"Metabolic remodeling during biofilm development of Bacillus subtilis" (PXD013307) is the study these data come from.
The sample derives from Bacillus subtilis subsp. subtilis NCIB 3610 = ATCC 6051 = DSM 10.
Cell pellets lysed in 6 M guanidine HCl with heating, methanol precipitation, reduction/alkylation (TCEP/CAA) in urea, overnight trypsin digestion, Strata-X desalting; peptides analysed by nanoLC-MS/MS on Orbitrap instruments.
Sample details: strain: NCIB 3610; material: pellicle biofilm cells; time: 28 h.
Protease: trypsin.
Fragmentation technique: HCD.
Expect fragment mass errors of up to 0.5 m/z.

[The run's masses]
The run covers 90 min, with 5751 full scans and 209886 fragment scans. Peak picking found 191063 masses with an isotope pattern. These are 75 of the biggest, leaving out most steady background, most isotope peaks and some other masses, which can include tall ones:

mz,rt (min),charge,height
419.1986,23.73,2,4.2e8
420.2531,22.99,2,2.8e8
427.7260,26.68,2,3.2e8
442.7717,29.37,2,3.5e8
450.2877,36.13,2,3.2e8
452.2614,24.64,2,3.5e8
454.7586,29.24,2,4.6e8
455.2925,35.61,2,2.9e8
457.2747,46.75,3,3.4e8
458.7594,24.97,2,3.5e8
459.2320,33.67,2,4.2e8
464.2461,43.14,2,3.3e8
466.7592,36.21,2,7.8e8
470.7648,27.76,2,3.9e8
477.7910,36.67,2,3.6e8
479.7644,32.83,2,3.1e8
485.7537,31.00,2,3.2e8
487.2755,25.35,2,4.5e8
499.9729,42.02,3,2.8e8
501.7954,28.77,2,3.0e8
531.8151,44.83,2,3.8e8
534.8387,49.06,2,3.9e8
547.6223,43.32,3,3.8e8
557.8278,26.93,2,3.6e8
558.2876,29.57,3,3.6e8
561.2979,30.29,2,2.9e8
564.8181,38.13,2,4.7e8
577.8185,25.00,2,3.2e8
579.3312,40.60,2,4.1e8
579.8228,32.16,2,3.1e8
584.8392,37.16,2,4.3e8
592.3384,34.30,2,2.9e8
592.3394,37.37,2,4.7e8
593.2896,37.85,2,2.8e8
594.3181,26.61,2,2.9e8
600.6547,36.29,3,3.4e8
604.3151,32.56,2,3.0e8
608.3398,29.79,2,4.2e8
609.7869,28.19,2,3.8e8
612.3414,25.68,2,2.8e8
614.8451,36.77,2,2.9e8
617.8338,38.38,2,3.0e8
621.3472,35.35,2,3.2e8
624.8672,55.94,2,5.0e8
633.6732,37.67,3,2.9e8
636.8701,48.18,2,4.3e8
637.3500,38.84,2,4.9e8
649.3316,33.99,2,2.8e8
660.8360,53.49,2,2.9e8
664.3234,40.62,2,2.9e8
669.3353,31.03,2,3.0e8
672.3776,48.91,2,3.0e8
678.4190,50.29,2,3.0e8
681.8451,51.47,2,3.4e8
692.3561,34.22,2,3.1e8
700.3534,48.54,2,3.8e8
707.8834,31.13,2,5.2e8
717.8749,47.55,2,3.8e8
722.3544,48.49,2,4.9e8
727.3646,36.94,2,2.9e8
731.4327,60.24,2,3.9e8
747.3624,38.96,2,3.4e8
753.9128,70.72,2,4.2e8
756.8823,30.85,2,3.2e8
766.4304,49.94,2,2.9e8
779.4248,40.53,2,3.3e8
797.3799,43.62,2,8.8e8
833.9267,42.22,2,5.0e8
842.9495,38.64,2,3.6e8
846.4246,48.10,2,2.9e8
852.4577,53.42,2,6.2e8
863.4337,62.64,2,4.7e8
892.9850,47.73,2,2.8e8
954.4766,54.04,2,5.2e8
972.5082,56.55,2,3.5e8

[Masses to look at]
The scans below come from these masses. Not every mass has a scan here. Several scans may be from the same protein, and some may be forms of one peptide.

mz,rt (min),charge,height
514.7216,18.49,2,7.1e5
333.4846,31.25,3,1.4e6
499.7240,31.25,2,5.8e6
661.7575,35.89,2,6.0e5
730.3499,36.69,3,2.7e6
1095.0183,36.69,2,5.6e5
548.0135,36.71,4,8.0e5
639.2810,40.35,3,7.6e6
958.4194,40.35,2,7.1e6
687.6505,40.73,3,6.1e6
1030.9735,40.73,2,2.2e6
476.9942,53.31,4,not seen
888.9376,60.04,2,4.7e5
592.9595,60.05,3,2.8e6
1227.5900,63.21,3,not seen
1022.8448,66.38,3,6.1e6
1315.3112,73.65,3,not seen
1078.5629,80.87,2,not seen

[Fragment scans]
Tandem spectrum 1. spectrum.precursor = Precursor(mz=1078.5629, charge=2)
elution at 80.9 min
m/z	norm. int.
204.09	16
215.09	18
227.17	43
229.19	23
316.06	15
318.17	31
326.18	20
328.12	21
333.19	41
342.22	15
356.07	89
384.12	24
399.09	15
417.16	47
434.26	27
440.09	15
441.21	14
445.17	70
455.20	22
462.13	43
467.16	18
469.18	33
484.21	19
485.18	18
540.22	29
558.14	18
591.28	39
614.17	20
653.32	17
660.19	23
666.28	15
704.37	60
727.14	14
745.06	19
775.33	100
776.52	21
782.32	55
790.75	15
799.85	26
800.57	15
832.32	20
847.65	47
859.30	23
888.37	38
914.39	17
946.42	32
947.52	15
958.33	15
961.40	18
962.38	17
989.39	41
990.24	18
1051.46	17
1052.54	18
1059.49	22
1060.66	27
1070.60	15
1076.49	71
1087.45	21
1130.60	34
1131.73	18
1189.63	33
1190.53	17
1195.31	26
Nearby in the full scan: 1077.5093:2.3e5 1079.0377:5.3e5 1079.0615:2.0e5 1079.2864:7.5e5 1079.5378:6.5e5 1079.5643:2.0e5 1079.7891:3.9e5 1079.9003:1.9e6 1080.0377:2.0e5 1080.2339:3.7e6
Likeliest peptide: (pyro)-QFWLPEEIALNGDLLTWK
Confidence: 99%
Source protein: Ribonucleoside-diphosphate reductase subunit beta (nrdF, P50621) (or a close relative)
Labelled peaks: y2 (333.19), a3 (417.16), y3 (434.26), b3 (445.17), b4-H2O (540.22), b4 (558.14), y6 (775.33), y6 isotope (776.52), y14++ (799.85), y7 (832.32), y8 (946.42), y8 isotope (947.52), y9 (1059.49), y10 (1130.60), y10 isotope (1131.73)

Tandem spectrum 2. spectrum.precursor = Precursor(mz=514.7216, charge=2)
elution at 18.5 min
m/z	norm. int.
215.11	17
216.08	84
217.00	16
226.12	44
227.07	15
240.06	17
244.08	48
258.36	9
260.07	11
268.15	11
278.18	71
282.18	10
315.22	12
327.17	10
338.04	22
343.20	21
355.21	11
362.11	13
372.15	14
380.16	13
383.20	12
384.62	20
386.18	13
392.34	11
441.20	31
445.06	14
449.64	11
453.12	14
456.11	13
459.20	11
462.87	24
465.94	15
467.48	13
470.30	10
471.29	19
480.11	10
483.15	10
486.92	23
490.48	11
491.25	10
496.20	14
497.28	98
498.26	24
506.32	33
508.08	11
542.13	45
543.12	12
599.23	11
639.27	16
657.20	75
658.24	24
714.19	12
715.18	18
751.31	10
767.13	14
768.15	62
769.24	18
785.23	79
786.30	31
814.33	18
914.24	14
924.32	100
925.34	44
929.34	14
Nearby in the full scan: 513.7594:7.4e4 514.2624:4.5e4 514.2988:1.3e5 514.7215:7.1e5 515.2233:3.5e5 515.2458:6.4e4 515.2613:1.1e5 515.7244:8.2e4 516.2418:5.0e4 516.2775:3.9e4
Likeliest peptide: NEQDTYMK
Confidence: 99%
Source protein: Ribonucleoside-diphosphate reductase subunit beta (nrdF, P50621) (or a close relative)
Labelled peaks: a2 (216.08), b2-H2O (226.12), b2 (244.08), y2-H2O (260.07), y2 (278.18), b3 (372.15), y3 (441.20), b4 (486.92), y4 (542.13), y4 isotope (543.12), y5 (657.20), y5 isotope (658.24), b6 (751.31), y6 (785.23), y6 isotope (786.30), y7 (914.24)

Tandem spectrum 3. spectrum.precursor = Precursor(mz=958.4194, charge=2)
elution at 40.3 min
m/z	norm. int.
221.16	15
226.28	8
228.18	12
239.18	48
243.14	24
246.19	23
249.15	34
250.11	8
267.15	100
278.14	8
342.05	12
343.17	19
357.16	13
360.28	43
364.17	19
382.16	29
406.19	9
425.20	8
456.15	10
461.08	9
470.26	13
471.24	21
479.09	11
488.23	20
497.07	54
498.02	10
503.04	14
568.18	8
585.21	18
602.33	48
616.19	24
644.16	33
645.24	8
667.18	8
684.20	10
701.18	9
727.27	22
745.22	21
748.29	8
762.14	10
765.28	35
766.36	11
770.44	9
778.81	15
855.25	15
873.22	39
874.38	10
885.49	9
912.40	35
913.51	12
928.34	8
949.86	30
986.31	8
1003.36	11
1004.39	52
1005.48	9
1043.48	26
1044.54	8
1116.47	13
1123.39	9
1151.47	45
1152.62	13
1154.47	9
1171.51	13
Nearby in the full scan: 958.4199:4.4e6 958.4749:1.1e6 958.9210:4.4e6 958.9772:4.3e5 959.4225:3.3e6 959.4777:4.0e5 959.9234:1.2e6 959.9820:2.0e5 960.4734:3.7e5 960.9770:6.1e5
Likeliest peptide: HEDDFTQMFYNQNVK
Confidence: 99%
Source protein: Ribonucleoside-diphosphate reductase subunit beta (nrdF, P50621) (or a close relative)
Labelled peaks: y2-H2O (228.18), a2 (239.18), y2 (246.19), b2-H2O (249.15), b2 (267.15), y3-NH3 (343.17), y3 (360.28), b3-H2O (364.17), b3 (382.16), y4-H2O (470.26), y4-NH3 (471.24), b4-H2O (479.09), y4 (488.23), b4 (497.07), b4 isotope (498.02), y5 (602.33), a5 (616.19), b5 (644.16), b5 isotope (645.24), b6-H2O (727.27), b6 (745.22), y6-NH3 (748.29), y6 (765.28), y6 isotope (766.36), b7-H2O (855.25), b7 (873.22), b7 isotope (874.38), b14++ (885.49), y7 (912.40), y7 isotope (913.51), prec-H2O++ (949.86), b8-H2O (986.31), b8 (1004.39), b8 isotope (1005.48), y8 (1043.48), y8 isotope (1044.54), a9 (1123.39), b9 (1151.47), b9 isotope (1152.62), y9-NH3 (1154.47), y9 (1171.51)

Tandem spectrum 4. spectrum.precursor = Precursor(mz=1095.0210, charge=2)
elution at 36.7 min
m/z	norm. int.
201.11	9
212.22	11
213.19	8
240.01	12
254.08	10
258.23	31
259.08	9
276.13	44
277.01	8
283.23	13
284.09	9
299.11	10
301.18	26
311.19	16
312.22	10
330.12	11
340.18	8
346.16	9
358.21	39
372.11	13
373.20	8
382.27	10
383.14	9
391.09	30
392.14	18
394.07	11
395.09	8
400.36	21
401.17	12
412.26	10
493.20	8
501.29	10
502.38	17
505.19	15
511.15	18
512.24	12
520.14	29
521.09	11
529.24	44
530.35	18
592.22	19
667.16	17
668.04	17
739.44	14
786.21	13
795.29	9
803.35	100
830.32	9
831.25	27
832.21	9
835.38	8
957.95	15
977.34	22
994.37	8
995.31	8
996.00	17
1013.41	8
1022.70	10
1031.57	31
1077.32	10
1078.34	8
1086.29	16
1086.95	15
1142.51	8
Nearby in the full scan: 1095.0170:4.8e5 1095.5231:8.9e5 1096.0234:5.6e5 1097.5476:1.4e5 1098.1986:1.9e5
Likeliest peptide: KATVEPLKDDDFYFEDEK
Confidence: 99%
Source protein: Ribonucleoside-diphosphate reductase subunit beta (nrdF, P50621)
Labelled peaks: y2 (276.13), b3 (301.18), a4 (372.11), b4-H2O (382.27), y3 (391.09), a5 (501.29), b5-H2O (511.15), y4 (520.14), y4 isotope (521.09), b5 (529.24), b5 isotope (530.35), y5 (667.16), b7 (739.44), y6 (830.32), b14++ (835.38), y7 (977.34), y16++ (995.31)

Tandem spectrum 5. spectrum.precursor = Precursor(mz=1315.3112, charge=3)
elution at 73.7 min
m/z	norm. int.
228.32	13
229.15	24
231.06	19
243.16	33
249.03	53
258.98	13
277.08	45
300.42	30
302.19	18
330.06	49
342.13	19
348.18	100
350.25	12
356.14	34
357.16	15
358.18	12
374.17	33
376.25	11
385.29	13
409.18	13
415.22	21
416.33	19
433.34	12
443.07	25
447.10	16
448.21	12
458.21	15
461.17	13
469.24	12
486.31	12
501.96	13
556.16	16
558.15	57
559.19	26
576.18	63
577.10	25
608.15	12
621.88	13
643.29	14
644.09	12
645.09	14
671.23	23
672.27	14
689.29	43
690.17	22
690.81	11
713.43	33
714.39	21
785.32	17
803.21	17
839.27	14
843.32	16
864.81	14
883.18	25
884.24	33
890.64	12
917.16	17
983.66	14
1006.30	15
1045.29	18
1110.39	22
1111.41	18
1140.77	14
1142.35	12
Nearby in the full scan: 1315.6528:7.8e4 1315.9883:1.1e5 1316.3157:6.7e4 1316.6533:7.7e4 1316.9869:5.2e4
Likeliest peptide: EFAIDLLNQLYENELEYTEDLYDQVGLSHDVKK
Confidence: 90%
Source protein: Ribonucleoside-diphosphate reductase subunit beta (nrdF, P50621)
Labelled peaks: a2 (249.03), b2-H2O (258.98), b2 (277.08), b3-H2O (330.06), b3 (348.18), y3-H2O (356.14), y3 (374.17), b4-H2O (443.07), b4 (461.17), b5-H2O (558.15), b5-H2O isotope (559.19), b5 (576.18), b5 isotope (577.10), b6-H2O (671.23), b6 (689.29), b6 isotope (690.17), y6 (713.43), y10 (1110.39), y10 isotope (1111.41)

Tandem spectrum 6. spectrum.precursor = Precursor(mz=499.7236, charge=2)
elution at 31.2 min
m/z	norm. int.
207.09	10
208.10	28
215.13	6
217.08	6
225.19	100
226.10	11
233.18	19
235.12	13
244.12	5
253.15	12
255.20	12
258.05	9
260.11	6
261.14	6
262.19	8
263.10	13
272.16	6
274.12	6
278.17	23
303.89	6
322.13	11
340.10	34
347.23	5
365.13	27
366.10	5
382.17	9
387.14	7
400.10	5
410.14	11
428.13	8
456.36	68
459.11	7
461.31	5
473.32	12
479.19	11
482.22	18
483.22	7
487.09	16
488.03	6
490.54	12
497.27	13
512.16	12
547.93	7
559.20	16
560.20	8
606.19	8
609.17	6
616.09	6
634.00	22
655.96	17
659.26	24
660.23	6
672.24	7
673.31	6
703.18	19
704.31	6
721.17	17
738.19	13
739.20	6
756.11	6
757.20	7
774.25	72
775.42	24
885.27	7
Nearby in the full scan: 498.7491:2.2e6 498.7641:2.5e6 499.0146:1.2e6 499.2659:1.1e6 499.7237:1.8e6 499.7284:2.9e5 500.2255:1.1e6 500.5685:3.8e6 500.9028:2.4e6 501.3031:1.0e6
Likeliest peptide: SHDFFSMK
Confidence: 99%
Source protein: Ribonucleoside-diphosphate reductase subunit beta (nrdF, P50621)
Labelled peaks: b2-H2O (207.09), b2 (225.19), y2-H2O (260.11), y2 (278.17), b3-H2O (322.13), b3 (340.10), y3-H2O (347.23), y3 (365.13), y3 isotope (366.10), y7++ (456.36), a4 (459.11), b4 (487.09), b4 isotope (488.03), prec-H2O++ (490.54), y4 (512.16), a5 (606.19), b5-H2O (616.09), y5 (659.26), y5 isotope (660.23), b6-H2O (703.18), b6-H2O isotope (704.31), b6 (721.17), y6-NH3 (757.20), y6 (774.25), y6 isotope (775.42)

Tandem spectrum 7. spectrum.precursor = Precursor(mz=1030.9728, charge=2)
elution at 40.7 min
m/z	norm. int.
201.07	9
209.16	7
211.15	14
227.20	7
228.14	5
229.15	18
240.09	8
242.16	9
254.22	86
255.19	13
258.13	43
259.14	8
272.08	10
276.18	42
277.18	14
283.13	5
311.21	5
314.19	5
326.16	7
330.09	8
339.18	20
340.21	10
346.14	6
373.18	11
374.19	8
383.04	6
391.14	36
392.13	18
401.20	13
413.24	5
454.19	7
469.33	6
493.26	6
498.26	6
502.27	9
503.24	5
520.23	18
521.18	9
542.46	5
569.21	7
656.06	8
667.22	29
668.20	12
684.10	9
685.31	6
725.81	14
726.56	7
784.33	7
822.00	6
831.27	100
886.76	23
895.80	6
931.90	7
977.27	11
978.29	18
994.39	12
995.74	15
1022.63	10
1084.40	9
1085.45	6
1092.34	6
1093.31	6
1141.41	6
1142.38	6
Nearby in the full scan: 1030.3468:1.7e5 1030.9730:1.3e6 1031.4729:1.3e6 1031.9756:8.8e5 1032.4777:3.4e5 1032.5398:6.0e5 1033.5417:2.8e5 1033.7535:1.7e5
Relative to scan 4, the neutral mass is about 128.10 Da lighter. Shared peaks include that scan's y2, y3, y4, y5, y7 and y16++. Shifted by that mass: that scan's b5 to 401.20 (b4 here).
Likeliest peptide: ATVEPLKDDDFYFEDEK
Confidence: 99%
Source protein: Ribonucleoside-diphosphate reductase subunit beta (nrdF, P50621)
Labelled peaks: b3-H2O (254.22), y2-H2O (258.13), b3 (272.08), y2 (276.18), a4 or y3-H2O (373.18), b4-H2O (383.04), y3 (391.14), b4 (401.20), b5 (498.26), y4-H2O (502.27), y4 (520.23), y5 (667.22), y5 isotope (668.20), y11++ (725.81), y13++ (831.27), y7 (977.27), y16++ (995.74), b10 (1084.40), b10 isotope (1085.45), y8 (1092.34)

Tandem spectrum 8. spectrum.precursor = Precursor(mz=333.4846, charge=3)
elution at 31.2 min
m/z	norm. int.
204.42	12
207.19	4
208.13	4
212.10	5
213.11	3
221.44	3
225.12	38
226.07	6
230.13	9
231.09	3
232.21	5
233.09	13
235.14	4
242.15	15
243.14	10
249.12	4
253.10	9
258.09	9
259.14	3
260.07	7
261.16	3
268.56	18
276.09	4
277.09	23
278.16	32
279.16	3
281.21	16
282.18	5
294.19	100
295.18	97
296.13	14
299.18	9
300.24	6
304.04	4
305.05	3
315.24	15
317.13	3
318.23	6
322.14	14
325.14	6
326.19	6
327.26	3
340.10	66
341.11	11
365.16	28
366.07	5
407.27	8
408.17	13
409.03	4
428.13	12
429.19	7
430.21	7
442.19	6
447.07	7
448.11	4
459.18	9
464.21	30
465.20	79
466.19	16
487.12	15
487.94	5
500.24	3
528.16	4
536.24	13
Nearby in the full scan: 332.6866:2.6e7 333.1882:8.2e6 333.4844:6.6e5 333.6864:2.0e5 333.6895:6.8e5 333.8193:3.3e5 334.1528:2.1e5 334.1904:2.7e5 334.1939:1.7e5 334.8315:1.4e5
The same neutral mass as scan 6, at another charge and at about the same time. Recurring here: that scan's b2, b3, b4, y2 and y3.
Likeliest peptide: SHDFFSMK
Confidence: 95%
Source protein: Ribonucleoside-diphosphate reductase subunit beta (nrdF, P50621)
Labelled peaks: b2 (225.12), y2 (278.16), b3-H2O (322.14), b3 (340.10), y3 (365.16), y3 isotope (366.07), b4 (487.12), b4 isotope (487.94)

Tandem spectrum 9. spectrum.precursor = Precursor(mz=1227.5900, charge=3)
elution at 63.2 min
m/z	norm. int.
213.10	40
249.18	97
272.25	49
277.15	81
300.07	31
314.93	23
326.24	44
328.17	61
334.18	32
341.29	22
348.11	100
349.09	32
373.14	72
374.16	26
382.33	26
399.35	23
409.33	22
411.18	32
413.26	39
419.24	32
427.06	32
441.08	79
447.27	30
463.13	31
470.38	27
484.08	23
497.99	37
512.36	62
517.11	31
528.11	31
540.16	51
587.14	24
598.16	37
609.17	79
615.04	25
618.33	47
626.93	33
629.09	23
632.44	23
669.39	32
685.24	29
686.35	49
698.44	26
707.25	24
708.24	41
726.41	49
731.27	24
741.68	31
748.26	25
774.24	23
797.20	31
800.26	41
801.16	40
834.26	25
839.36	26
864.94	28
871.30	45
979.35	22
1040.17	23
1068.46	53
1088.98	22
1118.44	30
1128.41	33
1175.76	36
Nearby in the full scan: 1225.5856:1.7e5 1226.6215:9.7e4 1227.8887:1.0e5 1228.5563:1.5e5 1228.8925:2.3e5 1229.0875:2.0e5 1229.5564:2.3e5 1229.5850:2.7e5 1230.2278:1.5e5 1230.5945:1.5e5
Likeliest peptide: FAYELLNTLYENELEYTEDLYDGIGLTHDVK
Confidence: 60%
Runners-up: another sequence or form (confidence 40%)
Source protein: a variant or close relative of Ribonucleoside-diphosphate reductase subunit beta (nrdF, P50621), if the peptide is right
Labelled peaks: b3 (382.33), y9++ (470.38), b10++ (615.04), b7-NH3 (834.26), b18++ (1118.44)

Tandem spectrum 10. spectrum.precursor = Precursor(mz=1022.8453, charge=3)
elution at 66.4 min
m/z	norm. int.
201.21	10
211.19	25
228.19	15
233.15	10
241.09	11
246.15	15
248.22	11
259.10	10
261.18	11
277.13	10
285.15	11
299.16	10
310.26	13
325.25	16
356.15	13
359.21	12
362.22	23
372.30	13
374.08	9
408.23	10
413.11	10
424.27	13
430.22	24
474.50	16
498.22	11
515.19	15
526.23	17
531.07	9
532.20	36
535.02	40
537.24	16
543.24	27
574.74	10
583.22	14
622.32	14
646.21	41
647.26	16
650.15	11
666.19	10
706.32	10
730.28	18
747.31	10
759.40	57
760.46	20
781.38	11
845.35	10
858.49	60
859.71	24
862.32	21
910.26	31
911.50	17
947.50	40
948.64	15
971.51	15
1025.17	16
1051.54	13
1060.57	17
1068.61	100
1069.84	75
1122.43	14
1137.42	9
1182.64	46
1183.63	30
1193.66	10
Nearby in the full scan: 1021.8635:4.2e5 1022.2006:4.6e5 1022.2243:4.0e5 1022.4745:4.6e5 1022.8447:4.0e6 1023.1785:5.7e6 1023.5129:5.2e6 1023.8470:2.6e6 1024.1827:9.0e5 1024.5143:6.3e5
Likeliest peptide: ALMNLGFDPYFEEEDINPIVLNGLNTK
Confidence: 99%
Source protein: Ribonucleoside-diphosphate reductase subunit beta (nrdF, P50621)
Labelled peaks: y2 (248.22), y3 (362.22), b4-NH3 (413.11), b4 (430.22), b5-NH3 (526.23), y5 (532.20), y10++ (535.02), b5 (543.24), b6-NH3 (583.22), y6 (646.21), y6 isotope (647.26), y13++ (706.32), b7-NH3 (730.28), b7 (747.31), y7 (759.40), y7 isotope (760.46), b8-NH3 (845.35), y8 (858.49), b8 (862.32), y9 (971.51), y10-NH3 (1051.54), y10 (1068.61), b10 (1122.43), y11 (1182.64), y11 isotope (1183.63)

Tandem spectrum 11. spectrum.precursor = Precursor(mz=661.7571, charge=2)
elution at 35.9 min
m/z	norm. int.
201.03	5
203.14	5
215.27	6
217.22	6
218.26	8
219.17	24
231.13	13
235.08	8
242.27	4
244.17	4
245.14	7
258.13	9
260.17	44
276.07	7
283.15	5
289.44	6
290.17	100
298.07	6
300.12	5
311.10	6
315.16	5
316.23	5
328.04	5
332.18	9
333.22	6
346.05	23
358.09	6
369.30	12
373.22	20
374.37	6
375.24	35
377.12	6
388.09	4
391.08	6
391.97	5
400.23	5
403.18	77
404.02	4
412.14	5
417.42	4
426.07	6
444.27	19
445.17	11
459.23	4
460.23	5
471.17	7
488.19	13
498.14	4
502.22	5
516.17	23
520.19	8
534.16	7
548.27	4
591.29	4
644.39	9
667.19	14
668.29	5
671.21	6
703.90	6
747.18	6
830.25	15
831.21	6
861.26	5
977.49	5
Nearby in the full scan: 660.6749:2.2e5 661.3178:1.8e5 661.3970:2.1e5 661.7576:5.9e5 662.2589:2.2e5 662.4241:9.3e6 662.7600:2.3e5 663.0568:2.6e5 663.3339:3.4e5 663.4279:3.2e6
Compared with scan 7, this peptide measures about 738.43 Da lighter. Recurring here: that scan's y2, y3, y4 and y5. Moved by the same mass: scan 7's b10 to 346.05 (b3 here).
Likeliest peptide: DDDFYFEDEK
Confidence: 90%
Source protein: Ribonucleoside-diphosphate reductase subunit beta (nrdF, P50621)
Labelled peaks: b2 (231.13), y2-H2O (258.13), y2 (276.07), b3-H2O (328.04), b3 (346.05), y3 (391.08), y4-H2O (502.22), y4 (520.19), y5 (667.19), y5 isotope (668.29), y6 (830.25), y6 isotope (831.21)

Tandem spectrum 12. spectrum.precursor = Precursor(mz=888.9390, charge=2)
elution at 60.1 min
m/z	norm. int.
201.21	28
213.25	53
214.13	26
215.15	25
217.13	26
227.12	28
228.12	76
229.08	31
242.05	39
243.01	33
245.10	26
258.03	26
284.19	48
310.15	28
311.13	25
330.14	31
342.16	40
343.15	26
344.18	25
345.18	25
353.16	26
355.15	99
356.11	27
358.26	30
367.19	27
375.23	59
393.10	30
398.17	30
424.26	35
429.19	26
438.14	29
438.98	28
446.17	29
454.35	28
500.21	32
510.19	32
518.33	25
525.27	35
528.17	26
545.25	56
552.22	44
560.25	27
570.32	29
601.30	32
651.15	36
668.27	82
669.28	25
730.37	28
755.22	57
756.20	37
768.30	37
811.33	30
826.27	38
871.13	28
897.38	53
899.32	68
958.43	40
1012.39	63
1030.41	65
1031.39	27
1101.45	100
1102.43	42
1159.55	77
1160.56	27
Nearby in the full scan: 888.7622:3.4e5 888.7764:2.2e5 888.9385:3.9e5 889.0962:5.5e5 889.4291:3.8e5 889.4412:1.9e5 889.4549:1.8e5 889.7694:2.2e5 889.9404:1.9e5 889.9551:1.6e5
Likeliest peptide: AVLNFMAMMENAVHAK
Confidence: 99%
Source protein: Ribonucleoside-diphosphate reductase subunit beta (nrdF, P50621) (or a close relative)
Labelled peaks: b3 (284.19), y3 (355.15), y3 isotope (356.11), b4 (398.17), y4 (454.35), y5 (525.27), b5-NH3 (528.17), b5 (545.25), b7-NH3 (730.37), y7 (768.30), y8 (899.32), y9 (1030.41), y9 isotope (1031.39), y10 (1101.45), y10 isotope (1102.43)

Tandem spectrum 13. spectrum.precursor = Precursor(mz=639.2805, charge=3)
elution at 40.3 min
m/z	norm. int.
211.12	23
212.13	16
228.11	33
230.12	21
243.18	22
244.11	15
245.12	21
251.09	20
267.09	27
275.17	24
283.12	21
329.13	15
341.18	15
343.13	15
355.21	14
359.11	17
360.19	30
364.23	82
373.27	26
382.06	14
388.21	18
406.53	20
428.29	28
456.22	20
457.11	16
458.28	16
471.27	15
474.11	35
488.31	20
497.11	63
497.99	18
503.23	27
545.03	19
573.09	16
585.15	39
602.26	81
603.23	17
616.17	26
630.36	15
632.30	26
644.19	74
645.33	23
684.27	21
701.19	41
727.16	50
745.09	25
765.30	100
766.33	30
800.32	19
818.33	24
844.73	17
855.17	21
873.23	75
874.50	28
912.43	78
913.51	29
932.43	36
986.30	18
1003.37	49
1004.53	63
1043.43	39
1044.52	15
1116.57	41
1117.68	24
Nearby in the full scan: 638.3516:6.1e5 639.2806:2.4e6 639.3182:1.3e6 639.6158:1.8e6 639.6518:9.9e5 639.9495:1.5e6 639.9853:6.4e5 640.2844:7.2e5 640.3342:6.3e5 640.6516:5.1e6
Same neutral mass as scan 3, at another charge and at about the same time. The peaks in common include that scan's b5, b7, y3, y4, y5, y6, y7 and y8.
Likeliest peptide: HEDDFTQMFYNQNVK
Confidence: 99%
Source protein: Ribonucleoside-diphosphate reductase subunit beta (nrdF, P50621) (or a close relative)
Labelled peaks: y2-H2O (228.11), b2 (267.09), y3-NH3 (343.13), y3 (360.19), b6++ (373.27), b3 (382.06), b7-H2O++ (428.29), y4 (488.31), b4 (497.11), b4 isotope (497.99), y5 (602.26), y5 isotope (603.23), a5 (616.17), b5 (644.19), b5 isotope (645.33), y6 (765.30), y6 isotope (766.33), b7 (873.23), y7 (912.43), y7 isotope (913.51), b8-H2O (986.30), y8 (1043.43), y8 isotope (1044.52)

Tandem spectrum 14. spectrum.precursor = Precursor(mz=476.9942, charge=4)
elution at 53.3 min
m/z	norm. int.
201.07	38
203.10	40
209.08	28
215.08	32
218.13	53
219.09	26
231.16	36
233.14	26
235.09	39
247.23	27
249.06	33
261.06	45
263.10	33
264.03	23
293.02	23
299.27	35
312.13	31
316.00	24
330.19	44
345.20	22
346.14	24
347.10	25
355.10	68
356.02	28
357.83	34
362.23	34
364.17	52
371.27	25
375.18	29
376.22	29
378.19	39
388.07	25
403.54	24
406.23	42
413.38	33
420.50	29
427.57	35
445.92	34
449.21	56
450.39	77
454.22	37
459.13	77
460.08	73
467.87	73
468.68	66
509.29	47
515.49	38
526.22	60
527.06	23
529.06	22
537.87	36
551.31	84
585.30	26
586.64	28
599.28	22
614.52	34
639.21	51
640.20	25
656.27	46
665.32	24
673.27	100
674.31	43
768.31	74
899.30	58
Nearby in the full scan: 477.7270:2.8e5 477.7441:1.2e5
Compared with scan 12, the neutral mass is about 128.08 Da heavier. Recurring here: scan 12's y3, y4, y7 and y8. Shifted by that mass: scan 12's b4 to 526.22 (b5 here), b5 to 673.27 (b6 here).
Likeliest peptide: KAVLNFMAMMENAVHAK
Confidence: 99%
Source protein: Ribonucleoside-diphosphate reductase subunit beta (nrdF, P50621) (or a close relative)
Labelled peaks: y2 (218.13), y3 (355.10), y8++ (450.39), y4 (454.22), b5 (526.22), b5 isotope (527.06), y10++ (551.31), y6 (639.21), y6 isotope (640.20), b6 (673.27), b6 isotope (674.31), y7 (768.31), y8 (899.30)

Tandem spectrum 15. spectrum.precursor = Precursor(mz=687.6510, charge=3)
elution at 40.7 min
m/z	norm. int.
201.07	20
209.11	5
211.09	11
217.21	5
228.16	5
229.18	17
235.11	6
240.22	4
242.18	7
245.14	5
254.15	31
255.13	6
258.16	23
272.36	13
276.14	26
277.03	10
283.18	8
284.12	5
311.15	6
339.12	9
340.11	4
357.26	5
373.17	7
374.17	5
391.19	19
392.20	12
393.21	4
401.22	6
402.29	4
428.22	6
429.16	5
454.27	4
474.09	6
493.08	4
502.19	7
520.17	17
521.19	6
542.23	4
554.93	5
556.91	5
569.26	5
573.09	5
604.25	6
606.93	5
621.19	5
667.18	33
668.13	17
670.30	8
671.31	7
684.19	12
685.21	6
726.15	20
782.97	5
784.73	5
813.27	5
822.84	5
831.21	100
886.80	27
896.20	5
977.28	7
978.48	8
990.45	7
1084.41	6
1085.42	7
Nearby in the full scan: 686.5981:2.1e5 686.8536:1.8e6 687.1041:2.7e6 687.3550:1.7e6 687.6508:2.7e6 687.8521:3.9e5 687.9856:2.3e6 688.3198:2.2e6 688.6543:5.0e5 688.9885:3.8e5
The same neutral mass as scan 7, at another charge and at about the same time. Shared peaks include that scan's b10, y2, y3, y4, y5, y7, y11++ and y13++.
Likeliest peptide: ATVEPLKDDDFYFEDEK
Confidence: 99%
Source protein: Ribonucleoside-diphosphate reductase subunit beta (nrdF, P50621)
Labelled peaks: b4++ (201.07), b3-H2O (254.15), y2-H2O (258.16), b3 (272.36), y2 (276.14), y3 (391.19), b4 (401.22), y4-H2O (502.19), y4 (520.17), y4 isotope (521.19), y9++ (604.25), y5 (667.18), y5 isotope (668.13), y11++ (726.15), y6-NH3 (813.27), y13++ (831.21), y14-NH3++ or y14-H2O++ (886.80), y7 (977.28), b10 (1084.41)

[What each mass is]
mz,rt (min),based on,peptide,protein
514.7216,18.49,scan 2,NEQDTYMK,nrdF (or a close relative)
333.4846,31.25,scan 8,SHDFFSMK,nrdF
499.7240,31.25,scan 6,SHDFFSMK,nrdF
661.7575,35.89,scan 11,DDDFYFEDEK,nrdF
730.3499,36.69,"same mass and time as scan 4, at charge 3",KATVEPLKDDDFYFEDEK,nrdF
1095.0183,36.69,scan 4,KATVEPLKDDDFYFEDEK,nrdF
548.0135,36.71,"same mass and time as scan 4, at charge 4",KATVEPLKDDDFYFEDEK,nrdF
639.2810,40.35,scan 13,HEDDFTQMFYNQNVK,nrdF (or a close relative)
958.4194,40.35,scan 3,HEDDFTQMFYNQNVK,nrdF (or a close relative)
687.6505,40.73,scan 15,ATVEPLKDDDFYFEDEK,nrdF
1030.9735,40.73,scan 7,ATVEPLKDDDFYFEDEK,nrdF
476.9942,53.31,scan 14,KAVLNFMAMMENAVHAK,nrdF (or a close relative)
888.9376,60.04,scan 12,AVLNFMAMMENAVHAK,nrdF (or a close relative)
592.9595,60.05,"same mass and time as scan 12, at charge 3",AVLNFMAMMENAVHAK,nrdF (or a close relative)
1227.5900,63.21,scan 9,FAYELLNTLYENELEYTEDLYDGIGLTHDVK (uncertain),"a variant or close relative of nrdF, if the peptide is right"
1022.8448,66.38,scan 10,ALMNLGFDPYFEEEDINPIVLNGLNTK,nrdF
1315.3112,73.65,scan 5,EFAIDLLNQLYENELEYTEDLYDQVGLSHDVKK,nrdF
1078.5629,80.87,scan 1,(pyro)-QFWLPEEIALNGDLLTWK,nrdF (or a close relative)

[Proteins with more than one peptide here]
- Scans 1, 2, 3, 4, 5, 6, 7, 8, 10, 11, 12, 13, 14 and 15: 11 peptides of Ribonucleoside-diphosphate reductase subunit beta (nrdF, P50621). These scans cover residues 13-45, 50-57, 87-103, 226-258, 267-293, 296-303 and 309-326 of its 329 residues. 5 of the peptides could also come from a close relative. Scan 9 may belong here too.